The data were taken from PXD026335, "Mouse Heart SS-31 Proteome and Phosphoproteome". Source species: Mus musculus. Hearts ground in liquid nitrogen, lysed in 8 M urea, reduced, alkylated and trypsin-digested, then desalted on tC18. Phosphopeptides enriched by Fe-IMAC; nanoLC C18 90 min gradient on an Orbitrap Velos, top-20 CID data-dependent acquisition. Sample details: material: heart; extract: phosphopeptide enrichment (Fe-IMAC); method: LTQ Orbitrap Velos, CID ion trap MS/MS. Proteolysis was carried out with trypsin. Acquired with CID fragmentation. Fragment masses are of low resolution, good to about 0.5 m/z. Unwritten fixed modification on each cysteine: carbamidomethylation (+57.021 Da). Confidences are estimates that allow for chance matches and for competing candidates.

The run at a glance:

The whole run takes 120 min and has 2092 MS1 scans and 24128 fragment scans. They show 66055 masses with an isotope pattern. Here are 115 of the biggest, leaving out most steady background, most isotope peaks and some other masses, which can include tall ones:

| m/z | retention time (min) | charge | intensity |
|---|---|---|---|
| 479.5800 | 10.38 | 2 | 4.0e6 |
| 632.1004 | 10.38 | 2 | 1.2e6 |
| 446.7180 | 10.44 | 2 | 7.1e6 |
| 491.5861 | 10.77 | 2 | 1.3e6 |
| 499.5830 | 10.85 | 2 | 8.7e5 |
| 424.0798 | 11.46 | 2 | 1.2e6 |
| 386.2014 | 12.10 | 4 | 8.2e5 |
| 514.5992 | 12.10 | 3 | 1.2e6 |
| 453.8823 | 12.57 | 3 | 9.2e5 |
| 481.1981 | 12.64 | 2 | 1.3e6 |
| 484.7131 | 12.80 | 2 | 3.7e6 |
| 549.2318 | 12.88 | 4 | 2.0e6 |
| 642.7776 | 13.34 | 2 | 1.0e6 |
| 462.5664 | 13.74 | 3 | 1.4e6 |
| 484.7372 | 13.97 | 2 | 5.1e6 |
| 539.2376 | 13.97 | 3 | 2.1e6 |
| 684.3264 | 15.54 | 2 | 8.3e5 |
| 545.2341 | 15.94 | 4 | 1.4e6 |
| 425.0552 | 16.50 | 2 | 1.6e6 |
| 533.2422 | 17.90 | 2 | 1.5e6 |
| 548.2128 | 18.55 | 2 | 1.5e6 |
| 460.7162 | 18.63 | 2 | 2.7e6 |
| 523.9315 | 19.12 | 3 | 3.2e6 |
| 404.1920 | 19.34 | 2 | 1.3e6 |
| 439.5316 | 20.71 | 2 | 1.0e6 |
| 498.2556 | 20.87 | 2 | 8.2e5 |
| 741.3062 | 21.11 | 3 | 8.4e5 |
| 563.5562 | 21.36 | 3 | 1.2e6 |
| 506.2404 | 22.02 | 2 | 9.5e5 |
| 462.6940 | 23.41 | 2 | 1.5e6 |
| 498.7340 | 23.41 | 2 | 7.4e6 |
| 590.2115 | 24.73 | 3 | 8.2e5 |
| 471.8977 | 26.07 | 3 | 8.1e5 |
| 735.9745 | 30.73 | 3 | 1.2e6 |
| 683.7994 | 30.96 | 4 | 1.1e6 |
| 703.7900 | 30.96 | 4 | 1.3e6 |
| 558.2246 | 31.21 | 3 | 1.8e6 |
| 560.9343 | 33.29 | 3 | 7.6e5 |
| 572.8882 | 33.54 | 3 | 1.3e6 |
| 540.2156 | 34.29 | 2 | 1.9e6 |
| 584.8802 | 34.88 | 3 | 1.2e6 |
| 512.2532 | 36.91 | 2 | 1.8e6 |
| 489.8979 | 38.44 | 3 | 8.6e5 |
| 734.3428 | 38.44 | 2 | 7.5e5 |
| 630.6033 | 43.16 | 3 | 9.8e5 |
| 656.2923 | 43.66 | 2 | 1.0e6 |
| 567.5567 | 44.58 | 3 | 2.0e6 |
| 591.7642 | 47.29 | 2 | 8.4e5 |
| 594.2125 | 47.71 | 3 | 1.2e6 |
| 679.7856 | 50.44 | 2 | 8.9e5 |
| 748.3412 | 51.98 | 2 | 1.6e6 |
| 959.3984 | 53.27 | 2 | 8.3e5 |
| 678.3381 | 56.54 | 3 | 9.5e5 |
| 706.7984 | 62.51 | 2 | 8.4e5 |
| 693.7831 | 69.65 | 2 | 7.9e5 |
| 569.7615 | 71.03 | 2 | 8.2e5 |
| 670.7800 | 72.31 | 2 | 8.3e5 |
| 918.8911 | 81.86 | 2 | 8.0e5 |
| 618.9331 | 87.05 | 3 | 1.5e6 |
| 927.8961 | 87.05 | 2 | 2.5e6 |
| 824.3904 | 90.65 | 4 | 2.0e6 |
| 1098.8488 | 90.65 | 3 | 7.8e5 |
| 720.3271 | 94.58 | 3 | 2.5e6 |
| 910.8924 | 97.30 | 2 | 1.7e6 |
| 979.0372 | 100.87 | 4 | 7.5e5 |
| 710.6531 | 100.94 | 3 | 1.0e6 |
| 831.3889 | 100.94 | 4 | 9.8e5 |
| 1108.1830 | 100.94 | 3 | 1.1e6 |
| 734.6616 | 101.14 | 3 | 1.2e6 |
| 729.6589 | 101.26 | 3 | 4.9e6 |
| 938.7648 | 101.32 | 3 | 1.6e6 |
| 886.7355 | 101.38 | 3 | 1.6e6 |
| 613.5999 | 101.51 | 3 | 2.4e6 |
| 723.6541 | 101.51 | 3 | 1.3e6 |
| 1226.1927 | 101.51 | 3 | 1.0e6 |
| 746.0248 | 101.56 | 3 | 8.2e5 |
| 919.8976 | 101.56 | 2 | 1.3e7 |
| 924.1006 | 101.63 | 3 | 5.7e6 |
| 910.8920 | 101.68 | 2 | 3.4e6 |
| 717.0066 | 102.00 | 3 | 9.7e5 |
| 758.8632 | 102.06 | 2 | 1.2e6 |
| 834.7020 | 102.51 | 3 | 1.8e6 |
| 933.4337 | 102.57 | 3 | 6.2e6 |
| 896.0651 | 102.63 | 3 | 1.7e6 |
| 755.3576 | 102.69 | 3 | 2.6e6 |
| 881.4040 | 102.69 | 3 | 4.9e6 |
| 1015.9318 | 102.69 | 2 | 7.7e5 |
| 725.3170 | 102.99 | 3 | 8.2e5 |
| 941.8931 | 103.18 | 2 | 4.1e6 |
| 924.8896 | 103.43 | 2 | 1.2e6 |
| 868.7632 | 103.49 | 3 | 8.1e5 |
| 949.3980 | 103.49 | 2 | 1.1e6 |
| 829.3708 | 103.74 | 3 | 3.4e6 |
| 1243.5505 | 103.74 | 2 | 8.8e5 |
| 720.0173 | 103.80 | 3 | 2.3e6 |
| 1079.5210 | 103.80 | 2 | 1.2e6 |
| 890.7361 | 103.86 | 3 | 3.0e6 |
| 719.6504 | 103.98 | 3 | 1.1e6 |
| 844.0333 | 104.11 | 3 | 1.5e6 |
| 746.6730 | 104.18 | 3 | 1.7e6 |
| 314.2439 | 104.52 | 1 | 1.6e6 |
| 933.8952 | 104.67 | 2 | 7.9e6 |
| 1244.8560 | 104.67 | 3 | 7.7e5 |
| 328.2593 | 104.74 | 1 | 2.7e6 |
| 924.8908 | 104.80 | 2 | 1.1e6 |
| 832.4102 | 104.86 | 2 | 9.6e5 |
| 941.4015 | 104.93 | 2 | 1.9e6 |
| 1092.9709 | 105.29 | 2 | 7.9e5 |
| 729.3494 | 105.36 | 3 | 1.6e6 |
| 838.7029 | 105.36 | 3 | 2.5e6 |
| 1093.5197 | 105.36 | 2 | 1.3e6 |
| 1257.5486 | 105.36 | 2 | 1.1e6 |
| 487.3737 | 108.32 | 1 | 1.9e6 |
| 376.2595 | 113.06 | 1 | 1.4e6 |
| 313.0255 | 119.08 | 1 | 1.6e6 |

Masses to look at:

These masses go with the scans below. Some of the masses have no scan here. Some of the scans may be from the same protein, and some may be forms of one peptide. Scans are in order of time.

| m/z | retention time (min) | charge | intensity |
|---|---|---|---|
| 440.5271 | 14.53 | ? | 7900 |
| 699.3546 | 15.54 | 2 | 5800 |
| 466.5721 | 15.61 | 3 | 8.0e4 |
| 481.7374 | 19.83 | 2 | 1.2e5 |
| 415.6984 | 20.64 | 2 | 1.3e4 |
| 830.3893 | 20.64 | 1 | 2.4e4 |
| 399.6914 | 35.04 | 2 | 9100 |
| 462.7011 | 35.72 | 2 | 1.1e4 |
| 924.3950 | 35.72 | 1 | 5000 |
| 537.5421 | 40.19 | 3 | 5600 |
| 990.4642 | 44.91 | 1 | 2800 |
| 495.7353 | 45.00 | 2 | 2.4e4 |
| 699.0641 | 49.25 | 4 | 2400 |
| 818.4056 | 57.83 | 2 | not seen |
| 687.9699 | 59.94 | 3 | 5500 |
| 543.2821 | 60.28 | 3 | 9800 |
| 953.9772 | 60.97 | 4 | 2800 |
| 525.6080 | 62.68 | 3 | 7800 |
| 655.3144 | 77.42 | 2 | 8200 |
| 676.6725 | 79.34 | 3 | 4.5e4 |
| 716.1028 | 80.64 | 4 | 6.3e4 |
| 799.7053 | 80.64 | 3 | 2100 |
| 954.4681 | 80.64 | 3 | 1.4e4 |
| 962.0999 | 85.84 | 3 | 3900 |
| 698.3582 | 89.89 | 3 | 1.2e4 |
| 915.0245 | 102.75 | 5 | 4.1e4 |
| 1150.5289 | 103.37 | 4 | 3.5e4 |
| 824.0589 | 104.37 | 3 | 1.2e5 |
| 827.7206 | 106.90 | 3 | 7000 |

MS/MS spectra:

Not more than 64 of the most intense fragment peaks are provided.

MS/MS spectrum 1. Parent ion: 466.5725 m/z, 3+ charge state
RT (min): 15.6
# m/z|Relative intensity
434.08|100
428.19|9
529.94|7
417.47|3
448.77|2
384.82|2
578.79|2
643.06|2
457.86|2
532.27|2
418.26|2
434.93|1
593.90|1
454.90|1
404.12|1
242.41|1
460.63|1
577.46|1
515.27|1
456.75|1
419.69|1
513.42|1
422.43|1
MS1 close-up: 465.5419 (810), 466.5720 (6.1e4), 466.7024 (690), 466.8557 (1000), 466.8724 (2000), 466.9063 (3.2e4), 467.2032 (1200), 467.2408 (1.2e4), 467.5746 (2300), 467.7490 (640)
Peptide call: LKSKES[Phospho]LQEAGK, probability 55%; or LKS[Phospho]KESLQEAGK, probability 45%
Source protein: Monocarboxylate transporter 1 (Slc16a1, P53986)
Labelled peaks for the first candidate:
precursor-H3PO4³⁺ 434.08
y10-H3PO4²⁺ 529.94
b8-H3PO4²⁺ 448.77
b7-H3PO4²⁺ 384.82

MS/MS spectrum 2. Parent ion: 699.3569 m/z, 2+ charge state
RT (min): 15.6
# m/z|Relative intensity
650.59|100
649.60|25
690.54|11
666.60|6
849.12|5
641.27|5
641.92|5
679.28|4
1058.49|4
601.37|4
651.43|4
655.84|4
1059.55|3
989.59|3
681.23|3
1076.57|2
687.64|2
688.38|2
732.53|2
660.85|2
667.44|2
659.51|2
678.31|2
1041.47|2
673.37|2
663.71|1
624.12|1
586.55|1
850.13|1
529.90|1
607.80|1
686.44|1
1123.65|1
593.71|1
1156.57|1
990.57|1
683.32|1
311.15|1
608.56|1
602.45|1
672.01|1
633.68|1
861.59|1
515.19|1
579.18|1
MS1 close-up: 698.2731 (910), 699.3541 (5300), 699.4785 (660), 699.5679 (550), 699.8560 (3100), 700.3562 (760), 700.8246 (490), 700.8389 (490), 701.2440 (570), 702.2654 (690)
Peptide call: LKS[Phospho]KESLQEAGK, probability 98%
Source protein: Monocarboxylate transporter 1 (Slc16a1, P53986)
Labelled peaks:
precursor-H3PO4²⁺ 650.59
b5-NH3 649.60
precursor-H2O²⁺ 690.54
b5 666.60
y10-H3PO4 1058.49
y10-H3PO4 M+1 1059.55
y9 989.59
y7 732.53
b5 M+1 667.44
y9 M+1 990.57

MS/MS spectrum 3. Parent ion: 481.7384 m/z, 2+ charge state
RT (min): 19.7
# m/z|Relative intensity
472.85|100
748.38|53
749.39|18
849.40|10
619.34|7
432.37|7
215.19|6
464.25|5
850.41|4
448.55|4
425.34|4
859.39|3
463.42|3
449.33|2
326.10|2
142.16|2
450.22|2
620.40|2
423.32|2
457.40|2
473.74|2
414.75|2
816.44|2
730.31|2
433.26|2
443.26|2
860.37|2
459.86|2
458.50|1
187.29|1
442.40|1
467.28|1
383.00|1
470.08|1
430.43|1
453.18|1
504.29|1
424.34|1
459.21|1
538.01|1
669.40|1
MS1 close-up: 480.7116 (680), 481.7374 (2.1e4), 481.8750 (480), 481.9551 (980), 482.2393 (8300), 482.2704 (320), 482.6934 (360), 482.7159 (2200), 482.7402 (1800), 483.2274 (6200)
Peptide call: LTEDEVEK, probability 99%
Source protein: Myosin light chain 3 (Myl3, P09542)
Labelled peaks:
precursor-H2O²⁺ 472.85
y6 748.38
y6 M+1 749.39
y7 849.40
y5 619.34
b2 215.19
y7 M+1 850.41
y7²⁺ 425.34
b3-H2O 326.10
y5 M+1 620.40
b7 816.44

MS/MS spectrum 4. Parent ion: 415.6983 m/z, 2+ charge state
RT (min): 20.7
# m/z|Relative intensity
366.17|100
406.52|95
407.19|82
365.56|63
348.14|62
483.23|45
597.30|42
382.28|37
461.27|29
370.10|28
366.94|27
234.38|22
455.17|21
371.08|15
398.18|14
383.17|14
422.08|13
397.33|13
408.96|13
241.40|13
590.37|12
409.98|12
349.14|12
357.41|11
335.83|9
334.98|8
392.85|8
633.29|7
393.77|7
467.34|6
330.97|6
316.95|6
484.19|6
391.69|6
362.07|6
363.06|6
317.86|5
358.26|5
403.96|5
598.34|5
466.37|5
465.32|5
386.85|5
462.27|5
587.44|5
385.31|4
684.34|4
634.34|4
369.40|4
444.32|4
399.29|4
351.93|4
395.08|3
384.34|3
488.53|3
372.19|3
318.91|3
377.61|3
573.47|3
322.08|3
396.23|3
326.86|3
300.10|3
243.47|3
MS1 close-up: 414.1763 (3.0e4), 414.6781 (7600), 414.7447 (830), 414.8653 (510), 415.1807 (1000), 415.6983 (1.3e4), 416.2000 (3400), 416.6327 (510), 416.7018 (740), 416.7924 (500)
Peptide call: [Gln->pyro-Glu]-QEELNSK, probability 98%
Source protein: Myosin light chain 3 (Myl3, P09542)
Labelled peaks:
precursor-H2O²⁺ 406.52
y3 348.14
b4 483.23
b5 597.30
y4 461.27
b3 370.10
y5 590.37
b4 M+1 484.19
b5 M+1 598.34
b4-H2O 465.32
y4 M+1 462.27
b6 684.34
y4-NH3 444.32

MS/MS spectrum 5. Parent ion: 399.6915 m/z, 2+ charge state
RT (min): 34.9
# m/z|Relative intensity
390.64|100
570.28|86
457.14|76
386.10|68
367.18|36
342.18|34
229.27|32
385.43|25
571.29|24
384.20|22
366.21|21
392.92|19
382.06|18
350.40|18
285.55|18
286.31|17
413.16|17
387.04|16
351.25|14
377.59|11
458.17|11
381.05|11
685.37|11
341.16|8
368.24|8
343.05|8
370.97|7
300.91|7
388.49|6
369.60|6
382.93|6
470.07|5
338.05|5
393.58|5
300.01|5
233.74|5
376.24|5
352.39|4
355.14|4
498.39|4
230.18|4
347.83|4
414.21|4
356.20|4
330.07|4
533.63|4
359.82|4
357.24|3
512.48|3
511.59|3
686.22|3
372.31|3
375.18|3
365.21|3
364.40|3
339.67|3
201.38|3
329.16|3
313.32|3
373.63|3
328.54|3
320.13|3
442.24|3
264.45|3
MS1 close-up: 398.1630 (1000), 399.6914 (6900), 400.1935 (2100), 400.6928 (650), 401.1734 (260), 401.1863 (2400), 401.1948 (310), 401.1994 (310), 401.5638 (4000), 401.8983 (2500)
Peptide call: no reliable match

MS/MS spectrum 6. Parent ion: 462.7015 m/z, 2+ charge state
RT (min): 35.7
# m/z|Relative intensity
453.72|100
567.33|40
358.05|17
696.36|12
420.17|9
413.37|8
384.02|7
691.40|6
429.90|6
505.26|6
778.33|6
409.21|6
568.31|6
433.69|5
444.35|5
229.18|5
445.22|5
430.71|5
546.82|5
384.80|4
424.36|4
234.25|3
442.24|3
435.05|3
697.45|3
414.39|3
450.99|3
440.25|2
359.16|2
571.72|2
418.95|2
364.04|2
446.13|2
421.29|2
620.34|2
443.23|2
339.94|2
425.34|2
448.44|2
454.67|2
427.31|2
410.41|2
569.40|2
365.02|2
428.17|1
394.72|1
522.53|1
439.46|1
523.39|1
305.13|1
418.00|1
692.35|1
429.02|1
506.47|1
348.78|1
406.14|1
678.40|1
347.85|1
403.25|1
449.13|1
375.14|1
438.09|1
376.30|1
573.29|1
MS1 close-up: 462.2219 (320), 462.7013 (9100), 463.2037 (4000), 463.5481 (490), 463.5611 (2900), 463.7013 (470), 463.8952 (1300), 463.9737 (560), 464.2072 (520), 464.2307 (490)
Peptide call: [Formyl]-EAEFDASK, probability 90%
Source protein: Myosin light chain 3 (Myl3, P09542)
Labelled peaks:
precursor-H2O²⁺ 453.72
y5 567.33
b3 358.05
y6 696.36
y4 420.17
b6 691.40
b4 505.26
b7 778.33
y5 M+1 568.31
b2 229.18
y2 234.25
y6 M+1 697.45
b3 M+1 359.16
y4 M+1 421.29
b6 M+1 692.35

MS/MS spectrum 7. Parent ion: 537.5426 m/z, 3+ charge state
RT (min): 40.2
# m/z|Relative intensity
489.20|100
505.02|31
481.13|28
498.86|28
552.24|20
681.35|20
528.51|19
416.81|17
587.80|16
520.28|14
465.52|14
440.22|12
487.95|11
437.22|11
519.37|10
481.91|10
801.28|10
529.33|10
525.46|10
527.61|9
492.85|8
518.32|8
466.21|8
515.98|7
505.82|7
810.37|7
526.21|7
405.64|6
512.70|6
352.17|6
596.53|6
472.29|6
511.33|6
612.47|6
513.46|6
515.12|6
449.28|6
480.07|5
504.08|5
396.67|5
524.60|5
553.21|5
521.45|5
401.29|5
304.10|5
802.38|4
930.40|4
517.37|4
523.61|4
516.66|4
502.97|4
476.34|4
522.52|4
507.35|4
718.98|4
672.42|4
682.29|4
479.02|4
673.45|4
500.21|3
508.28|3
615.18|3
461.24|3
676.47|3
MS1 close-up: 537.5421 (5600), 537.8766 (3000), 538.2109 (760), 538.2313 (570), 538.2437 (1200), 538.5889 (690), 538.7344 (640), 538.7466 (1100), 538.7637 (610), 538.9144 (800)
Peptide call: RFS[Phospho]SGGEEEDFDR, probability 65%; or RFSS[Phospho]GGEEEDFDR, probability 35%
Source protein: Actin-binding LIM protein 3 (Ablim3, Q69ZX8)
Labelled peaks for the first candidate:
precursor-H3PO4³⁺ 505.02
b9-H3PO4²⁺ 481.13
y8²⁺ 498.86
y4 552.24
y5 681.35
b8-H3PO4²⁺ 416.81
b10²⁺ 587.80
b8²⁺ 465.52
y3 437.22
b7 801.28
y9²⁺ 527.61
y6 810.37
b7-H3PO4²⁺ 352.17
b11-H3PO4²⁺ 612.47
y4 M+1 553.21
b2 304.10
b7 M+1 802.38
b8 930.40
y5 M+1 682.29
b5 615.18

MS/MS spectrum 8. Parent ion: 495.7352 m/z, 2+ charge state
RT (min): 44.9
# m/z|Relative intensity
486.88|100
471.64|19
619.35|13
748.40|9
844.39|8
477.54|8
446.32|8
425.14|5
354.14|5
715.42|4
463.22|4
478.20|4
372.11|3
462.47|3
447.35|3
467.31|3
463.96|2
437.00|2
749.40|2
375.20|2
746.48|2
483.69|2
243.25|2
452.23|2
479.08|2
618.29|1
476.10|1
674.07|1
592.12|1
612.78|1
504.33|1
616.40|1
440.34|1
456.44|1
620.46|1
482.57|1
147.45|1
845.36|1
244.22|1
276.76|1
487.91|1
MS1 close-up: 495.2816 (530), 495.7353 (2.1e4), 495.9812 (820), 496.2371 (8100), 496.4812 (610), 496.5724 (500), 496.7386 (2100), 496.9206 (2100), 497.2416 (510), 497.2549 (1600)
Compared with scan 3, the neutral mass is about 27.99 Da heavier. Recurring here: that scan's y5, y6 and y7²⁺. Moved by the same mass: scan 3's b7 to 844.39.
Peptide call: [Formyl]-LTEDEVEK, probability 90%
Source protein: Myosin light chain 3 (Myl3, P09542)
Labelled peaks:
precursor-H2O²⁺ 486.88
y5 619.35
y6 748.40
b7 844.39
y7²⁺ 425.14
b3-H2O 354.14
b6 715.42
b3 372.11
y6 M+1 749.40
y5 M+1 620.46
b7 M+1 845.36

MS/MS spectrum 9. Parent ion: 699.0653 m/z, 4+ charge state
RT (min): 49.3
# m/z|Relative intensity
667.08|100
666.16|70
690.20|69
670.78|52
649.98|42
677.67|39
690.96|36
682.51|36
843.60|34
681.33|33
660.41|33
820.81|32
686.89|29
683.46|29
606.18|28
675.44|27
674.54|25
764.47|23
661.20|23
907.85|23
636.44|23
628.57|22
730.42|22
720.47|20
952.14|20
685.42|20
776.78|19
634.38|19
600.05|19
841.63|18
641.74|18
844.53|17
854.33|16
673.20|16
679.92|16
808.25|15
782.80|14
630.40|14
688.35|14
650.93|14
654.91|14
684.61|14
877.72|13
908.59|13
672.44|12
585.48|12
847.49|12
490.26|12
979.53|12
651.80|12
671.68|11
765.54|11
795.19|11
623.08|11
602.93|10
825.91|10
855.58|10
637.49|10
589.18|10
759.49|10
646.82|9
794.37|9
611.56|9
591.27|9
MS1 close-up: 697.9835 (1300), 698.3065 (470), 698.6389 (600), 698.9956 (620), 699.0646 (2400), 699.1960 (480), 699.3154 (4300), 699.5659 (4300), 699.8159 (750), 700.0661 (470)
Peptide call: RPPS[Phospho]PDPNTKVSEEAESQQWDTSK, probability 40%; or RPPSPDPNTKVS[Phospho]EEAESQQWDTSK, probability 30%; or RPPSPDPNT[Phospho]KVSEEAESQQWDTSK, probability 25%
Source protein: Spectrin beta chain, non-erythrocytic 1 (Sptbn1, Q62261)
Labelled peaks for the first candidate:
b18³⁺ 677.67
b15²⁺ or b8-H3PO4 843.60
b21³⁺ 820.81
y6 764.47
y5 636.44
b6 730.42
b14²⁺ 808.25
y8 979.53
y6 M+1 765.54
y5 M+1 637.49

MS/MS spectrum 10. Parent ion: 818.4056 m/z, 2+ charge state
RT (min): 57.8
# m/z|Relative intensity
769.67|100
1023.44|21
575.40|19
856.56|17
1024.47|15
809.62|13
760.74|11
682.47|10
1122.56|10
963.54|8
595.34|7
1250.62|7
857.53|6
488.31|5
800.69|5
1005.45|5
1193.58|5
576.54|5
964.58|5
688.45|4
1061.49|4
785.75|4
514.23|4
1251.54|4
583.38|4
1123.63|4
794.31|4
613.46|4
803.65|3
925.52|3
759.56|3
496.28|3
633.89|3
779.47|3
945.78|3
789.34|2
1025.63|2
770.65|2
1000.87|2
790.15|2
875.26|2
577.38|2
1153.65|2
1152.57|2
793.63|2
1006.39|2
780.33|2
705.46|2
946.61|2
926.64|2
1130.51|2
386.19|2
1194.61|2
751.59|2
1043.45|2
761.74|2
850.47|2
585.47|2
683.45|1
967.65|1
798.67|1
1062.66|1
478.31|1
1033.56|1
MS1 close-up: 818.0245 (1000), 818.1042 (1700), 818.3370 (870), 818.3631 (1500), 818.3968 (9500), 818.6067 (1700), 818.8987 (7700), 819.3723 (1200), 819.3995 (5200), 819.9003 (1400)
Peptide call: AGGSLGAVS[Phospho]PALSGGQAR, probability 90%
Source protein: Ras-related protein Rab-12 (Rab12, P35283)
Labelled peaks:
precursor-H3PO4²⁺ 769.67
y10 1023.44
y6 575.40
y9 856.56
y10 M+1 1024.47
precursor-H2O²⁺ 809.62
b9-H3PO4 or y14²⁺ 682.47
y11 1122.56
b12-H3PO4 963.54
b8-H2O 595.34
y13 1250.62
y9 M+1 857.53
y5 488.31
y10-H2O 1005.45
y12 1193.58
y6 M+1 576.54
b12-H3PO4 M+1 964.58
y7 688.45
b12 1061.49
b7 514.23
y13 M+1 1251.54
y11 M+1 1123.63
b8 613.46
y10-H3PO4 925.52
y8 759.56
b7-H2O 496.28
b10-H3PO4 779.47
y13-H3PO4 1152.57
y10-H3PO4 M+1 926.64
b13-H2O 1130.51
y12 M+1 1194.61
b11-H3PO4 850.47
b12 M+1 1062.66

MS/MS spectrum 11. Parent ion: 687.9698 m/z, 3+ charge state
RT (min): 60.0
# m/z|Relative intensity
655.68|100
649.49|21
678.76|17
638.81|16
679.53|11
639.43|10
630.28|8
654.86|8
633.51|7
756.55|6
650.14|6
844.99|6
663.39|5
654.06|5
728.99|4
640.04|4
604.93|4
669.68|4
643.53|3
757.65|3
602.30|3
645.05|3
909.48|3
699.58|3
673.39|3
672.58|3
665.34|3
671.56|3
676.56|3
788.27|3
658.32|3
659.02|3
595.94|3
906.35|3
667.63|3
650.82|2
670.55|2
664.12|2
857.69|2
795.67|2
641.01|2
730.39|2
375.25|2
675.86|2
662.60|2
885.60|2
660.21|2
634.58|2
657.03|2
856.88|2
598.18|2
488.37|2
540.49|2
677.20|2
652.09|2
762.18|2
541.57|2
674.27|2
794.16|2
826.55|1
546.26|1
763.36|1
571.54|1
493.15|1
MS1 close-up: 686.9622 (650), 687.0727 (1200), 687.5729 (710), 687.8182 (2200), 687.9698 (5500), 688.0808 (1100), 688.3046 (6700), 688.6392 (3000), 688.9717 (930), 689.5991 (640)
Peptide call: AADKDTCFS[Phospho]TEGPNLVTR, probability 80%; or AADKDTCFST[Phospho]EGPNLVTR, probability 15%
Source protein: Albumin (Alb, P07724)
Labelled peaks for the first candidate:
precursor-H3PO4³⁺ 655.68
b12-H3PO4²⁺ 633.51
y7 756.55
b11-H3PO4²⁺ 604.93
y7 M+1 757.65
b8 909.48
y6 699.58
b15-H3PO4²⁺ 795.67

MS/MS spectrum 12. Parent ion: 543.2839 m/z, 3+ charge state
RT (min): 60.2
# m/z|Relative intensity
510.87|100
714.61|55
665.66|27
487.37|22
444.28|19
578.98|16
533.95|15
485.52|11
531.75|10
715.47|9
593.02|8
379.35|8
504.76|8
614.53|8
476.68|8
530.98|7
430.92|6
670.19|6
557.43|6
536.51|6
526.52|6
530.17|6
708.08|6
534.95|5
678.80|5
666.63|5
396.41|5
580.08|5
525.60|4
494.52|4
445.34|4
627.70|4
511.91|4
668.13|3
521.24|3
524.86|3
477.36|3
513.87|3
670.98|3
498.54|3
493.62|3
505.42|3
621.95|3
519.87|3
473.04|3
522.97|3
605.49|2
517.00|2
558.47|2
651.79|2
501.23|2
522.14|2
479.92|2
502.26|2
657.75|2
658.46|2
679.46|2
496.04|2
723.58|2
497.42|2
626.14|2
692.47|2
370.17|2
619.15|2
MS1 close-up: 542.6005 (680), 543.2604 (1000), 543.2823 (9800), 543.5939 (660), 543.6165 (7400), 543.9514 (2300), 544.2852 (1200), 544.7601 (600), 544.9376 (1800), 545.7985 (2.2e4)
Peptide call: AEAERPHS[Phospho]LIGVIR, probability 99%
Source protein: Endosomal transmembrane epsin interactor 1 (Entrep1, Q4FZH1)
Labelled peaks:
precursor-H3PO4³⁺ 510.87
y12²⁺ 714.61
y12-H3PO4²⁺ 665.66
b9-H3PO4²⁺ or y9-H3PO4²⁺ 487.37
y4 444.28
b13³⁺ 485.52
b10²⁺ 593.02
y4 M+1 445.34

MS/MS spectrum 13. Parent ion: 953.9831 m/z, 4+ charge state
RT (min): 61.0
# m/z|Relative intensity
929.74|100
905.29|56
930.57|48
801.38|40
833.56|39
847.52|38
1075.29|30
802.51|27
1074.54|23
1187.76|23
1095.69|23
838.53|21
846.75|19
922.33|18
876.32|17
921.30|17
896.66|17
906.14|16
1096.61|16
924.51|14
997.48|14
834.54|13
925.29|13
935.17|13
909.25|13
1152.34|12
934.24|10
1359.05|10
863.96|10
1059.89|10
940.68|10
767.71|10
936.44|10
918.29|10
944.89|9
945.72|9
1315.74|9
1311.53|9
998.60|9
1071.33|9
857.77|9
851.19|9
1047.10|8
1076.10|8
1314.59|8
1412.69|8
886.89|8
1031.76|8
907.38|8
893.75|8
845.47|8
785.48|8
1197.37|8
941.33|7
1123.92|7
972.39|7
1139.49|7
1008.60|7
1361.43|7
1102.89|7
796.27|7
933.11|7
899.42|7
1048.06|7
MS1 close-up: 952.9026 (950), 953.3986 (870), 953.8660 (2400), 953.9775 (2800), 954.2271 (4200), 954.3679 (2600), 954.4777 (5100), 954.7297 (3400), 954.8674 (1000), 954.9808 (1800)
Peptide call: S[Phospho]LDGAAAAESTDRSPRPTSAPAIAQSQVTEGPGAPIKK, probability 70%; or SLDGAAAAESTDRS[Phospho]PRPTSAPAIAQSQVTEGPGAPIKK, probability 15%; or something unlisted, probability 15%
Source protein: Protein 4.1 (Epb41, P48193)
Labelled peaks for the first candidate:
precursor-H3PO4⁴⁺ 929.74
y24³⁺ 801.38
b16²⁺ 833.56
y22²⁺ 1074.54
b24²⁺ 1187.76
b22²⁺ 1095.69
y9 or y18²⁺ 896.66
y10 997.48
b27²⁺ 1359.05
b21²⁺ 1059.89
y13 1311.53
y10 M+1 998.60
b14-H3PO4 1314.59
b14 1412.69
b23-H3PO4²⁺ 1102.89

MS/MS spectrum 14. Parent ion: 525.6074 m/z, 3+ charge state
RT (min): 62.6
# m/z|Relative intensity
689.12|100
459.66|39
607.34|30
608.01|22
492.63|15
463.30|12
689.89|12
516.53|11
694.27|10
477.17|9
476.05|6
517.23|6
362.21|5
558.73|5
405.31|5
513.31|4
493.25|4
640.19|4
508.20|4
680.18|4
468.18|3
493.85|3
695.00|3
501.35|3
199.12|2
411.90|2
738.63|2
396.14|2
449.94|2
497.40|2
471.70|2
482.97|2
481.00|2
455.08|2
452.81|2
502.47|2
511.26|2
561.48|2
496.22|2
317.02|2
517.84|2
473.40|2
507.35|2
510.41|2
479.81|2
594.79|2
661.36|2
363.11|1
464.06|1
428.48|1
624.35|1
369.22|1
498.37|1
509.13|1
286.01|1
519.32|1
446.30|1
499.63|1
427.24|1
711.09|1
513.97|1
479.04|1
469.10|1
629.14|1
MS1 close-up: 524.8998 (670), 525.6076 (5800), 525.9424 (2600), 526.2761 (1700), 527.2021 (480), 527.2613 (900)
Peptide call: VVYPPDS[Phospho]PVPLRR, probability 99%
Source protein: Paxillin (Pxn, A0A1D5RMM8)
Labelled peaks:
y11²⁺ 689.12
y11³⁺ or b8-H2O²⁺ 459.66
y10²⁺ 607.34
y12³⁺ 492.63
b10-H3PO4²⁺ 517.23
b3 362.21
b8²⁺ 468.18
b2 199.12
y12²⁺ 738.63
b3 M+1 363.11

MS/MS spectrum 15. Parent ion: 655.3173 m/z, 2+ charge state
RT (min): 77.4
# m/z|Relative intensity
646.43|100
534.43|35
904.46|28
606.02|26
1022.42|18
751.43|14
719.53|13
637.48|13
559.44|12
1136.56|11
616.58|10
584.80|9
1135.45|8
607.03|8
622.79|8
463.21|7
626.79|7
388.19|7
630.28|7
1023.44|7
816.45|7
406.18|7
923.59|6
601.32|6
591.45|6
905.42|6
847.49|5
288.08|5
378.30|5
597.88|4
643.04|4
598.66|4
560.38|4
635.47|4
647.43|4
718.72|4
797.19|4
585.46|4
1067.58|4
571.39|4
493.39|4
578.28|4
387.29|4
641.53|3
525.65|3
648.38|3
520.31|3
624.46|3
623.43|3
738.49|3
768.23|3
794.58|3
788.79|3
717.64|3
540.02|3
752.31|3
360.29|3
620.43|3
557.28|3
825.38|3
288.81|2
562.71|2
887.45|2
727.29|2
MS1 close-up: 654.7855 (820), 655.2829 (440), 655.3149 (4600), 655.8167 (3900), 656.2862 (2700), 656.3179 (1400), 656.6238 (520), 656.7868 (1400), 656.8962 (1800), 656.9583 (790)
Peptide call: [Formyl]-ITYGQCGDVLR, probability 90%
Source protein: Myosin light chain 3 (Myl3, P09542) (or a close relative)
Labelled peaks:
precursor-H2O²⁺ 646.43
y9²⁺ 534.43
y8 904.46
b9 1022.42
b6 751.43
y6 719.53
y5 559.44
y10²⁺ 584.80
b10 1135.45
b4 463.21
b3-H2O 388.19
b9 M+1 1023.44
b3 406.18
b8 923.59
b5 591.45
y7 847.49
a3 378.30
y5 M+1 560.38
y9 1067.58
y3 387.29
b6 M+1 752.31
y8-NH3 887.45

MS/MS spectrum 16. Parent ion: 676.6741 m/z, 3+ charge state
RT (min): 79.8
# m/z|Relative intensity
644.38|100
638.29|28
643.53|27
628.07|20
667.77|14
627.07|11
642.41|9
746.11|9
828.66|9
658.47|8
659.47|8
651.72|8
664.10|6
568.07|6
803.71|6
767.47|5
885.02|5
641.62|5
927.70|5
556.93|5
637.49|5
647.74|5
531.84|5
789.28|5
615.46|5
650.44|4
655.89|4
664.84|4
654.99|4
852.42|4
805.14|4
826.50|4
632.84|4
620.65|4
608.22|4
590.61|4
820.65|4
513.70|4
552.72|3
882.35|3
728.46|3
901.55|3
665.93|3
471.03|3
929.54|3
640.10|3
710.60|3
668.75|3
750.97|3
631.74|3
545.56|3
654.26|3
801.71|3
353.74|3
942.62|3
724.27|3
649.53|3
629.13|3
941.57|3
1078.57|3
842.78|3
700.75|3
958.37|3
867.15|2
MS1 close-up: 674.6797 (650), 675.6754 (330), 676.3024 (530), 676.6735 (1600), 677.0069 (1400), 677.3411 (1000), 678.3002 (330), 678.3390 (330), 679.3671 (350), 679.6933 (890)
Peptide call: unidentified

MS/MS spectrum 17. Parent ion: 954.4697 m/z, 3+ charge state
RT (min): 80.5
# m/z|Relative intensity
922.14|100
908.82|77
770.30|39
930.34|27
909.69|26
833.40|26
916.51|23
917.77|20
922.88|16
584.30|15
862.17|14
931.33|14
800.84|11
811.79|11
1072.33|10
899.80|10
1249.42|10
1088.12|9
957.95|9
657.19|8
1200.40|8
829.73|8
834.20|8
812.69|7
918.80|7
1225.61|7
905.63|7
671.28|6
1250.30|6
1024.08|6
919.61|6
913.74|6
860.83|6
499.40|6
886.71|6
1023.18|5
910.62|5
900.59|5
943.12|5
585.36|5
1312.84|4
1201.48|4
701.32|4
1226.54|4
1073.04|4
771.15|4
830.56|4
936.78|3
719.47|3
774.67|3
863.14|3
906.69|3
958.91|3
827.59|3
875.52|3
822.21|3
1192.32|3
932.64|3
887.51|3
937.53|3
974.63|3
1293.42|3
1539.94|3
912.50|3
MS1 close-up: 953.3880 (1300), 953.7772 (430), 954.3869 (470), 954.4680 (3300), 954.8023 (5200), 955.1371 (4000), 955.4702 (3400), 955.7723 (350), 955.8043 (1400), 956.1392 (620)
Peptide call: GGYSPQEGGDPPT[Phospho]PEPLKVTFKPQVR, probability 98%
Source protein: Caveolae-associated protein 4 (Cavin4, A2AMM0)
Labelled peaks:
precursor-H3PO4³⁺ 922.14
y15²⁺ or y16-H3PO4²⁺ 908.82
y13²⁺ 770.30
b10-H2O 930.34
b9 833.40
y24³⁺ 916.51
y23³⁺ 862.17
b10-H2O M+1 931.33
y14-H3PO4²⁺ 811.79
y19²⁺ 1072.33
y22²⁺ 1249.42
y16²⁺ 957.95
y11²⁺ 657.19
b13-H3PO4 1225.61
y4 499.40
y19-H3PO4²⁺ 1023.18
y11 1312.84
b7-H2O 701.32
b13-H3PO4 M+1 1226.54
b7 719.47
y7 875.52
y8 974.63

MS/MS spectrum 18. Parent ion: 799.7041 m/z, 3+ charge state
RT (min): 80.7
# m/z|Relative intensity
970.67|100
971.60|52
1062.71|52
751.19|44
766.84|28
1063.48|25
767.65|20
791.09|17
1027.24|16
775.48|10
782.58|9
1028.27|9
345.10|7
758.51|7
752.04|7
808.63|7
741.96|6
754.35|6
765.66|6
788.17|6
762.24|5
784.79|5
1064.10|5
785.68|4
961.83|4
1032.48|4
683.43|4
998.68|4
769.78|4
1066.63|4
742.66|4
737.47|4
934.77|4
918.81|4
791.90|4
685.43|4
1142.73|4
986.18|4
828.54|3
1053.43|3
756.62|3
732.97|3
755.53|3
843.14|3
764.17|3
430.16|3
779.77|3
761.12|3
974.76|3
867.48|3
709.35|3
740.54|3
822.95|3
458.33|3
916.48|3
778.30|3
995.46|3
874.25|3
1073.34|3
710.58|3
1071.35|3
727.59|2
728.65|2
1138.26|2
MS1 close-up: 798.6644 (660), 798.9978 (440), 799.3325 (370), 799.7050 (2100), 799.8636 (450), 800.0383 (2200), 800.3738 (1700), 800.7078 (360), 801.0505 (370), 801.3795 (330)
Peptide call: LCAIPNLRENYGELADCCTK, probability 95%
Source protein: Albumin (Alb, P07724)
Labelled peaks:
y16²⁺ 970.67
y18²⁺ 1062.71
y17²⁺ 1027.24
b7 782.58
b3 345.10
y6 754.35
y5 683.43
y19²⁺ 1142.73
y9 1053.43
y6 M+1 755.53
y7 867.48
b4 458.33

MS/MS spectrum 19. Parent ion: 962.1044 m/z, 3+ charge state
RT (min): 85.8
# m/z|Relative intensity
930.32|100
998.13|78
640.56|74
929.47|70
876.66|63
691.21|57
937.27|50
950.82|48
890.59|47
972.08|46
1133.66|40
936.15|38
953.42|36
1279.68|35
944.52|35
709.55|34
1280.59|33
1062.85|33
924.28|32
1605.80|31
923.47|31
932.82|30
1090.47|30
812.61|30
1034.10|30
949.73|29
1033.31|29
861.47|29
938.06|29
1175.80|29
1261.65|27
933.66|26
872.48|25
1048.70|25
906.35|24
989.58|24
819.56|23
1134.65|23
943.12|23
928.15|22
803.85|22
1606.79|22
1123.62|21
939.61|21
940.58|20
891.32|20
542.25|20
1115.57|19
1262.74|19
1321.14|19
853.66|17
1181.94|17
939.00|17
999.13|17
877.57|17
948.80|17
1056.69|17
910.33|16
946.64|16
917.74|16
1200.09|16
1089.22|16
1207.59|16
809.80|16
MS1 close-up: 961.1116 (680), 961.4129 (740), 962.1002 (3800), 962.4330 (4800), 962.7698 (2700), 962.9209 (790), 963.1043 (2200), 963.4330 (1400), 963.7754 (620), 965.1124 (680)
Peptide call: AELAM[Oxidation]SSLAGWQNETPSGSLES[Phospho]PAQAR, probability 80%; or AELAM[Oxidation]SSLAGWQNETPSGS[Phospho]LESPAQAR, probability 5%
Source protein: Ankyrin 3, epithelial (Ank3, S4R2S8)
Labelled peaks for the first candidate:
y18²⁺ 998.13
y12²⁺ 640.56
precursor-H3PO4³⁺ 929.47
y16²⁺ 876.66
y13²⁺ 691.21
b9 890.59
b11 or y21²⁺ 1133.66
y12 1279.68
y6 709.55
y12 M+1 1280.59
b18²⁺ 924.28
b15 1605.80
y20²⁺ 1090.47
y15²⁺ 812.61
b12 1261.65
b9-H2O 872.48
b8 819.56
b15 M+1 1606.79
b11-H2O 1115.57
b12 M+1 1262.74

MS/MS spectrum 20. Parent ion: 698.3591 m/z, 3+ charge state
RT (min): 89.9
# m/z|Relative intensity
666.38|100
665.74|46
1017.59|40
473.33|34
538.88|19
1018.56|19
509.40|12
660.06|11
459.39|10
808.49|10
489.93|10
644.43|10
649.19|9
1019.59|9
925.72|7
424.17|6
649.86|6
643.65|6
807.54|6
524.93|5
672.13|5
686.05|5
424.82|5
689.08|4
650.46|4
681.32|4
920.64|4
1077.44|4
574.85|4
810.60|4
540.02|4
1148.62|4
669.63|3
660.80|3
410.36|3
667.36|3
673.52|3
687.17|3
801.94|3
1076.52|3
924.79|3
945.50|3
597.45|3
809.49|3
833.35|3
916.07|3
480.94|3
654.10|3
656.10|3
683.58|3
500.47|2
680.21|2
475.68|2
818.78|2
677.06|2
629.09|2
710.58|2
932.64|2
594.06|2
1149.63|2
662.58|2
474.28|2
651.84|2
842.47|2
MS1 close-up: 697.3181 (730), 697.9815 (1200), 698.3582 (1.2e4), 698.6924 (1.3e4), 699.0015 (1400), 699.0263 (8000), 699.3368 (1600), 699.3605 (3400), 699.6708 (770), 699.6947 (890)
Peptide call: RSS[Phospho]QGVLHMPLYTSPIVK, probability 55%; or RS[Phospho]SQGVLHMPLYTSPIVK, probability 45%
Source protein: Hormone-sensitive lipase (Lipe, P54310)
Labelled peaks for the first candidate:
precursor-H3PO4³⁺ 665.74
y9 1017.59
b8²⁺ 473.33
b9²⁺ 538.88
y9 M+1 1018.56
y9²⁺ 509.40
b7 808.49
b9-H3PO4²⁺ 489.93
y6 644.43
y7 807.54
y8 920.64
y10²⁺ 574.85
y10 1148.62
b9 1076.52
b8 945.50
b7 M+1 809.49
y10 M+1 1149.63

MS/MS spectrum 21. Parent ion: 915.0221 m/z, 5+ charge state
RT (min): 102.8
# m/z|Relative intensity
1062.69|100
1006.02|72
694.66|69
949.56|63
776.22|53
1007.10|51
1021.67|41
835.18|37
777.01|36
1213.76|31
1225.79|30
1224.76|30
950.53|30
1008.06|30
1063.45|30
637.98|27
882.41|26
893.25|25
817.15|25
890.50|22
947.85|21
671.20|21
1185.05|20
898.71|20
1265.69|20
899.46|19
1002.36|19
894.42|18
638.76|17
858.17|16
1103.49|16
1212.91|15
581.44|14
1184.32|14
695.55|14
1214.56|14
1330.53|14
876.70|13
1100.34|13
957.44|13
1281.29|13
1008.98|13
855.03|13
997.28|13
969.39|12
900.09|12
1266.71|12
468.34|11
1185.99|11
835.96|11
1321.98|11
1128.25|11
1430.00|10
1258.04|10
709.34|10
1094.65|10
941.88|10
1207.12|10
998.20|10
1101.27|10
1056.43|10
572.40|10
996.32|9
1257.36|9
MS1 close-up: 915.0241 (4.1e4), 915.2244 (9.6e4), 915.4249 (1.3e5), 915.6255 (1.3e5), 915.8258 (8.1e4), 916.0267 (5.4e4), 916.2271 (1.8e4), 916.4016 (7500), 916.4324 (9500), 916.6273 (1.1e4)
Peptide call: RHPYFYAPELLYYAEQYNEILTQCCAEADKESCLTPK, probability 90%
Source protein: Albumin (Alb, P07724)
Labelled peaks:
y18²⁺ 1062.69
y17²⁺ 1006.02
b11²⁺ 694.66
y16²⁺ 949.56
b12²⁺ 776.22
b16²⁺ 1021.67
y14²⁺ 835.18
b19²⁺ 1224.76
b10²⁺ 637.98
b14²⁺ 893.25
y21²⁺ 1265.69
b9²⁺ 581.44
y20²⁺ 1184.32
y12-H2O 1330.53
b15²⁺ 957.44
b20²⁺ 1281.29
b7²⁺ 468.34
y24²⁺ 1430.00

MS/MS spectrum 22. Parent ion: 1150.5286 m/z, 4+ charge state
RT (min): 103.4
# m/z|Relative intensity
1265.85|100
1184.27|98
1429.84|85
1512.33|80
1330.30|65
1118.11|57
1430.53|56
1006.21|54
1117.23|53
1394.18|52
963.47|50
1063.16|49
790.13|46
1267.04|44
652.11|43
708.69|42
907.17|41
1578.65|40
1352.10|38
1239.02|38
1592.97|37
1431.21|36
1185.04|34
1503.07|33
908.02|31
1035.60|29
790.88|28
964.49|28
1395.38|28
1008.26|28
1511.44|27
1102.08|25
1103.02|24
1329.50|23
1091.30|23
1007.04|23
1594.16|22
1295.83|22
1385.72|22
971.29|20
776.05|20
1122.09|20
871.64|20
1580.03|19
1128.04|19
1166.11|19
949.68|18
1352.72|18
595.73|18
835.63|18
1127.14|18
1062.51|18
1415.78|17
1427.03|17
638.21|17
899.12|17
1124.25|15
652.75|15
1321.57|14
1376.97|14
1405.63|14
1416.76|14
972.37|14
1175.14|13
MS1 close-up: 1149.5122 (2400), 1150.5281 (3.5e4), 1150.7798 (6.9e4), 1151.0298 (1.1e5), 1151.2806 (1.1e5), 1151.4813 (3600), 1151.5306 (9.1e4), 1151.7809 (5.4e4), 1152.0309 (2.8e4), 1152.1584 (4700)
Peptide call: [Formyl]-RHPYFYAPELLYYAEQYNEILTQCCAEADKESCLTPK, probability 25%; or something unlisted, probability 75%
Source protein: Albumin (Alb, P07724), if the peptide is right
Labelled peaks:
y21²⁺ 1265.85
y20²⁺ 1184.27
y24²⁺ 1429.84
y17²⁺ 1006.21
b17²⁺ 1117.23
y23²⁺ 1394.18
b7 963.47
b12²⁺ or y20³⁺ 790.13
b10²⁺ 652.11
b11²⁺ or y18³⁺ 708.69
b14²⁺ 907.17
b12 1578.65
b21²⁺ 1352.10
b19²⁺ 1239.02
y26²⁺ 1592.97
b16²⁺ 1035.60
b7 M+1 964.49
y25²⁺ 1511.44
y22²⁺ 1329.50
b13²⁺ 871.64
y16²⁺ 949.68
y19²⁺ 1127.14
y18²⁺ or y26³⁺ 1062.51
b11 1415.78
y35³⁺ 1427.03
y15²⁺ 899.12
b11 M+1 1416.76

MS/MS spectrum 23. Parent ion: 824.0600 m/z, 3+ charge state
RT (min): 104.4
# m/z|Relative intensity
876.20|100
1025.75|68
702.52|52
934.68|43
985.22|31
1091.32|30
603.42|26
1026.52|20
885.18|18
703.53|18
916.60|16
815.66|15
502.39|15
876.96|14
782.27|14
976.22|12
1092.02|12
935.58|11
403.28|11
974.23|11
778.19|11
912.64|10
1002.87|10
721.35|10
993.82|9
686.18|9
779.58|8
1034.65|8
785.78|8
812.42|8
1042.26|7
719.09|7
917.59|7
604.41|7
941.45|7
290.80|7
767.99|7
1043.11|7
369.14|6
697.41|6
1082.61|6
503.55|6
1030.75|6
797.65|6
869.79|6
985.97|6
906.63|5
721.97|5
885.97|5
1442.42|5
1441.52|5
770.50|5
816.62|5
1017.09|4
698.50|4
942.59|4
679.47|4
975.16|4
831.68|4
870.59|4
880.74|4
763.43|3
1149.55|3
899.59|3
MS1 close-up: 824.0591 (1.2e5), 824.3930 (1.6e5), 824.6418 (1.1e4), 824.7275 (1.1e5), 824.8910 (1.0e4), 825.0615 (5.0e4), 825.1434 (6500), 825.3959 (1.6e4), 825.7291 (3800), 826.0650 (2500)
Peptide call: LSSVT[Phospho]EDEDQDAALTIVTVLDR, probability 50%; or LS[Phospho]SVTEDEDQDAALTIVTVLDR, probability 25%; or LSS[Phospho]VTEDEDQDAALTIVTVLDR, probability 20%
Source protein: Caveolae-associated protein 4 (Cavin4, A2AMM0)
Labelled peaks for the first candidate:
b16-H2O²⁺ 876.20
b19-H2O²⁺ 1025.75
y6 702.52
b17²⁺ 934.68
b18²⁺ 985.22
b20²⁺ 1091.32
y5 603.42
b16²⁺ 885.18
y6 M+1 703.53
y8 916.60
y7 815.66
y4 502.39
b18-H2O²⁺ 976.22
y19²⁺ 1092.02
y3 403.28
b14²⁺ 778.19
b13²⁺ 721.35
y18-H3PO4²⁺ 993.82
b12²⁺ 686.18
b15-H3PO4²⁺ 779.58
b19²⁺ 1034.65
b7 812.42
b20-H3PO4²⁺ 1042.26
y8 M+1 917.59
y5 M+1 604.41
b8 941.45
b6 697.41
y4 M+1 503.55
y7-H2O 797.65
b13 M+1 1442.42
b13 1441.52
y7 M+1 816.62
b8 M+1 942.59
y8-NH3 899.59

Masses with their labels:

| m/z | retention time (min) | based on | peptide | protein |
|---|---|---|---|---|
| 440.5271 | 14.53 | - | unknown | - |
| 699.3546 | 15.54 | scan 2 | LKS[Phospho]KESLQEAGK | Slc16a1 |
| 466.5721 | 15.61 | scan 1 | LKSKES[Phospho]LQEAGK (site uncertain) | Slc16a1 |
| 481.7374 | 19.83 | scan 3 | LTEDEVEK | Myl3 |
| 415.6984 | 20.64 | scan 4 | [Gln->pyro-Glu]-QEELNSK | Myl3 |
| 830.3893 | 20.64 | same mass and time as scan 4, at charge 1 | [Gln->pyro-Glu]-QEELNSK | Myl3 |
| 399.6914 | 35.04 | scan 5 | unknown | - |
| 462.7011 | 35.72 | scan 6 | [Formyl]-EAEFDASK | Myl3 |
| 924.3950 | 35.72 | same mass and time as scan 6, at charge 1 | [Formyl]-EAEFDASK | Myl3 |
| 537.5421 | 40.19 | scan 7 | RFS[Phospho]SGGEEEDFDR (site uncertain) | Ablim3 |
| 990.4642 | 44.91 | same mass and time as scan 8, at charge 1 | [Formyl]-LTEDEVEK | Myl3 |
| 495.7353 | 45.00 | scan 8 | [Formyl]-LTEDEVEK | Myl3 |
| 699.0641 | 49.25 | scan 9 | RPPS[Phospho]PDPNTKVSEEAESQQWDTSK (site uncertain) | Sptbn1 |
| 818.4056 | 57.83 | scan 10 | AGGSLGAVS[Phospho]PALSGGQAR | Rab12 |
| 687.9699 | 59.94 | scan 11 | AADKDTCFS[Phospho]TEGPNLVTR (site uncertain) | Alb |
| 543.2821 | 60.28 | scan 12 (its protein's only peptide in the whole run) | AEAERPHS[Phospho]LIGVIR | Entrep1 (rests on one peptide) |
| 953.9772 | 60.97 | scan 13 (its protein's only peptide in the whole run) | S[Phospho]LDGAAAAESTDRSPRPTSAPAIAQSQVTEGPGAPIKK (site uncertain) | Epb41 (rests on one peptide) |
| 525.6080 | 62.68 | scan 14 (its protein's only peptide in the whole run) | VVYPPDS[Phospho]PVPLRR | Pxn (rests on one peptide) |
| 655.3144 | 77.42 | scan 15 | [Formyl]-ITYGQCGDVLR | Myl3 (or a close relative) |
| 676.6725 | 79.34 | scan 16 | unknown | - |
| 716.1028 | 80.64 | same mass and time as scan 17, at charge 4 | GGYSPQEGGDPPT[Phospho]PEPLKVTFKPQVR | Cavin4 |
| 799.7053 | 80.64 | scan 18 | LCAIPNLRENYGELADCCTK | Alb |
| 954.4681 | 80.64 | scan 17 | GGYSPQEGGDPPT[Phospho]PEPLKVTFKPQVR | Cavin4 |
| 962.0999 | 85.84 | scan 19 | AELAM[Oxidation]SSLAGWQNETPSGSLES[Phospho]PAQAR (site uncertain) | Ank3 |
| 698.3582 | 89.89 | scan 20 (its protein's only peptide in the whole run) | RSS[Phospho]QGVLHMPLYTSPIVK (site uncertain) | Lipe (rests on one peptide) |
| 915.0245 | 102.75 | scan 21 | RHPYFYAPELLYYAEQYNEILTQCCAEADKESCLTPK | Alb |
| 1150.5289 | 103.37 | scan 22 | [Formyl]-RHPYFYAPELLYYAEQYNEILTQCCAEADKESCLTPK (only a guess) | Alb, if the peptide is right |
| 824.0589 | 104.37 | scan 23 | LSSVT[Phospho]EDEDQDAALTIVTVLDR (site uncertain) | Cavin4 |
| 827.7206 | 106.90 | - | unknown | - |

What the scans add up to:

- Scans 3, 4, 6, 8 and 15: 4 peptides of Myosin light chain 3 (Myl3, P09542). These scans cover residues 43-50, 80-90, 110-116 and 173-180 of its 204 residues. 1 of the peptides could also come from a close relative.
- Scans 11, 18 and 21: 3 peptides of Albumin (Alb, P07724). These scans cover residues 98-117, 169-205 and 585-602 of its 608 residues. Scan 22 may belong here too.
- Scans 17 and 23: 2 peptides of Caveolae-associated protein 4 (Cavin4, A2AMM0). These scans cover residues 18-39 and 322-347 of its 362 residues.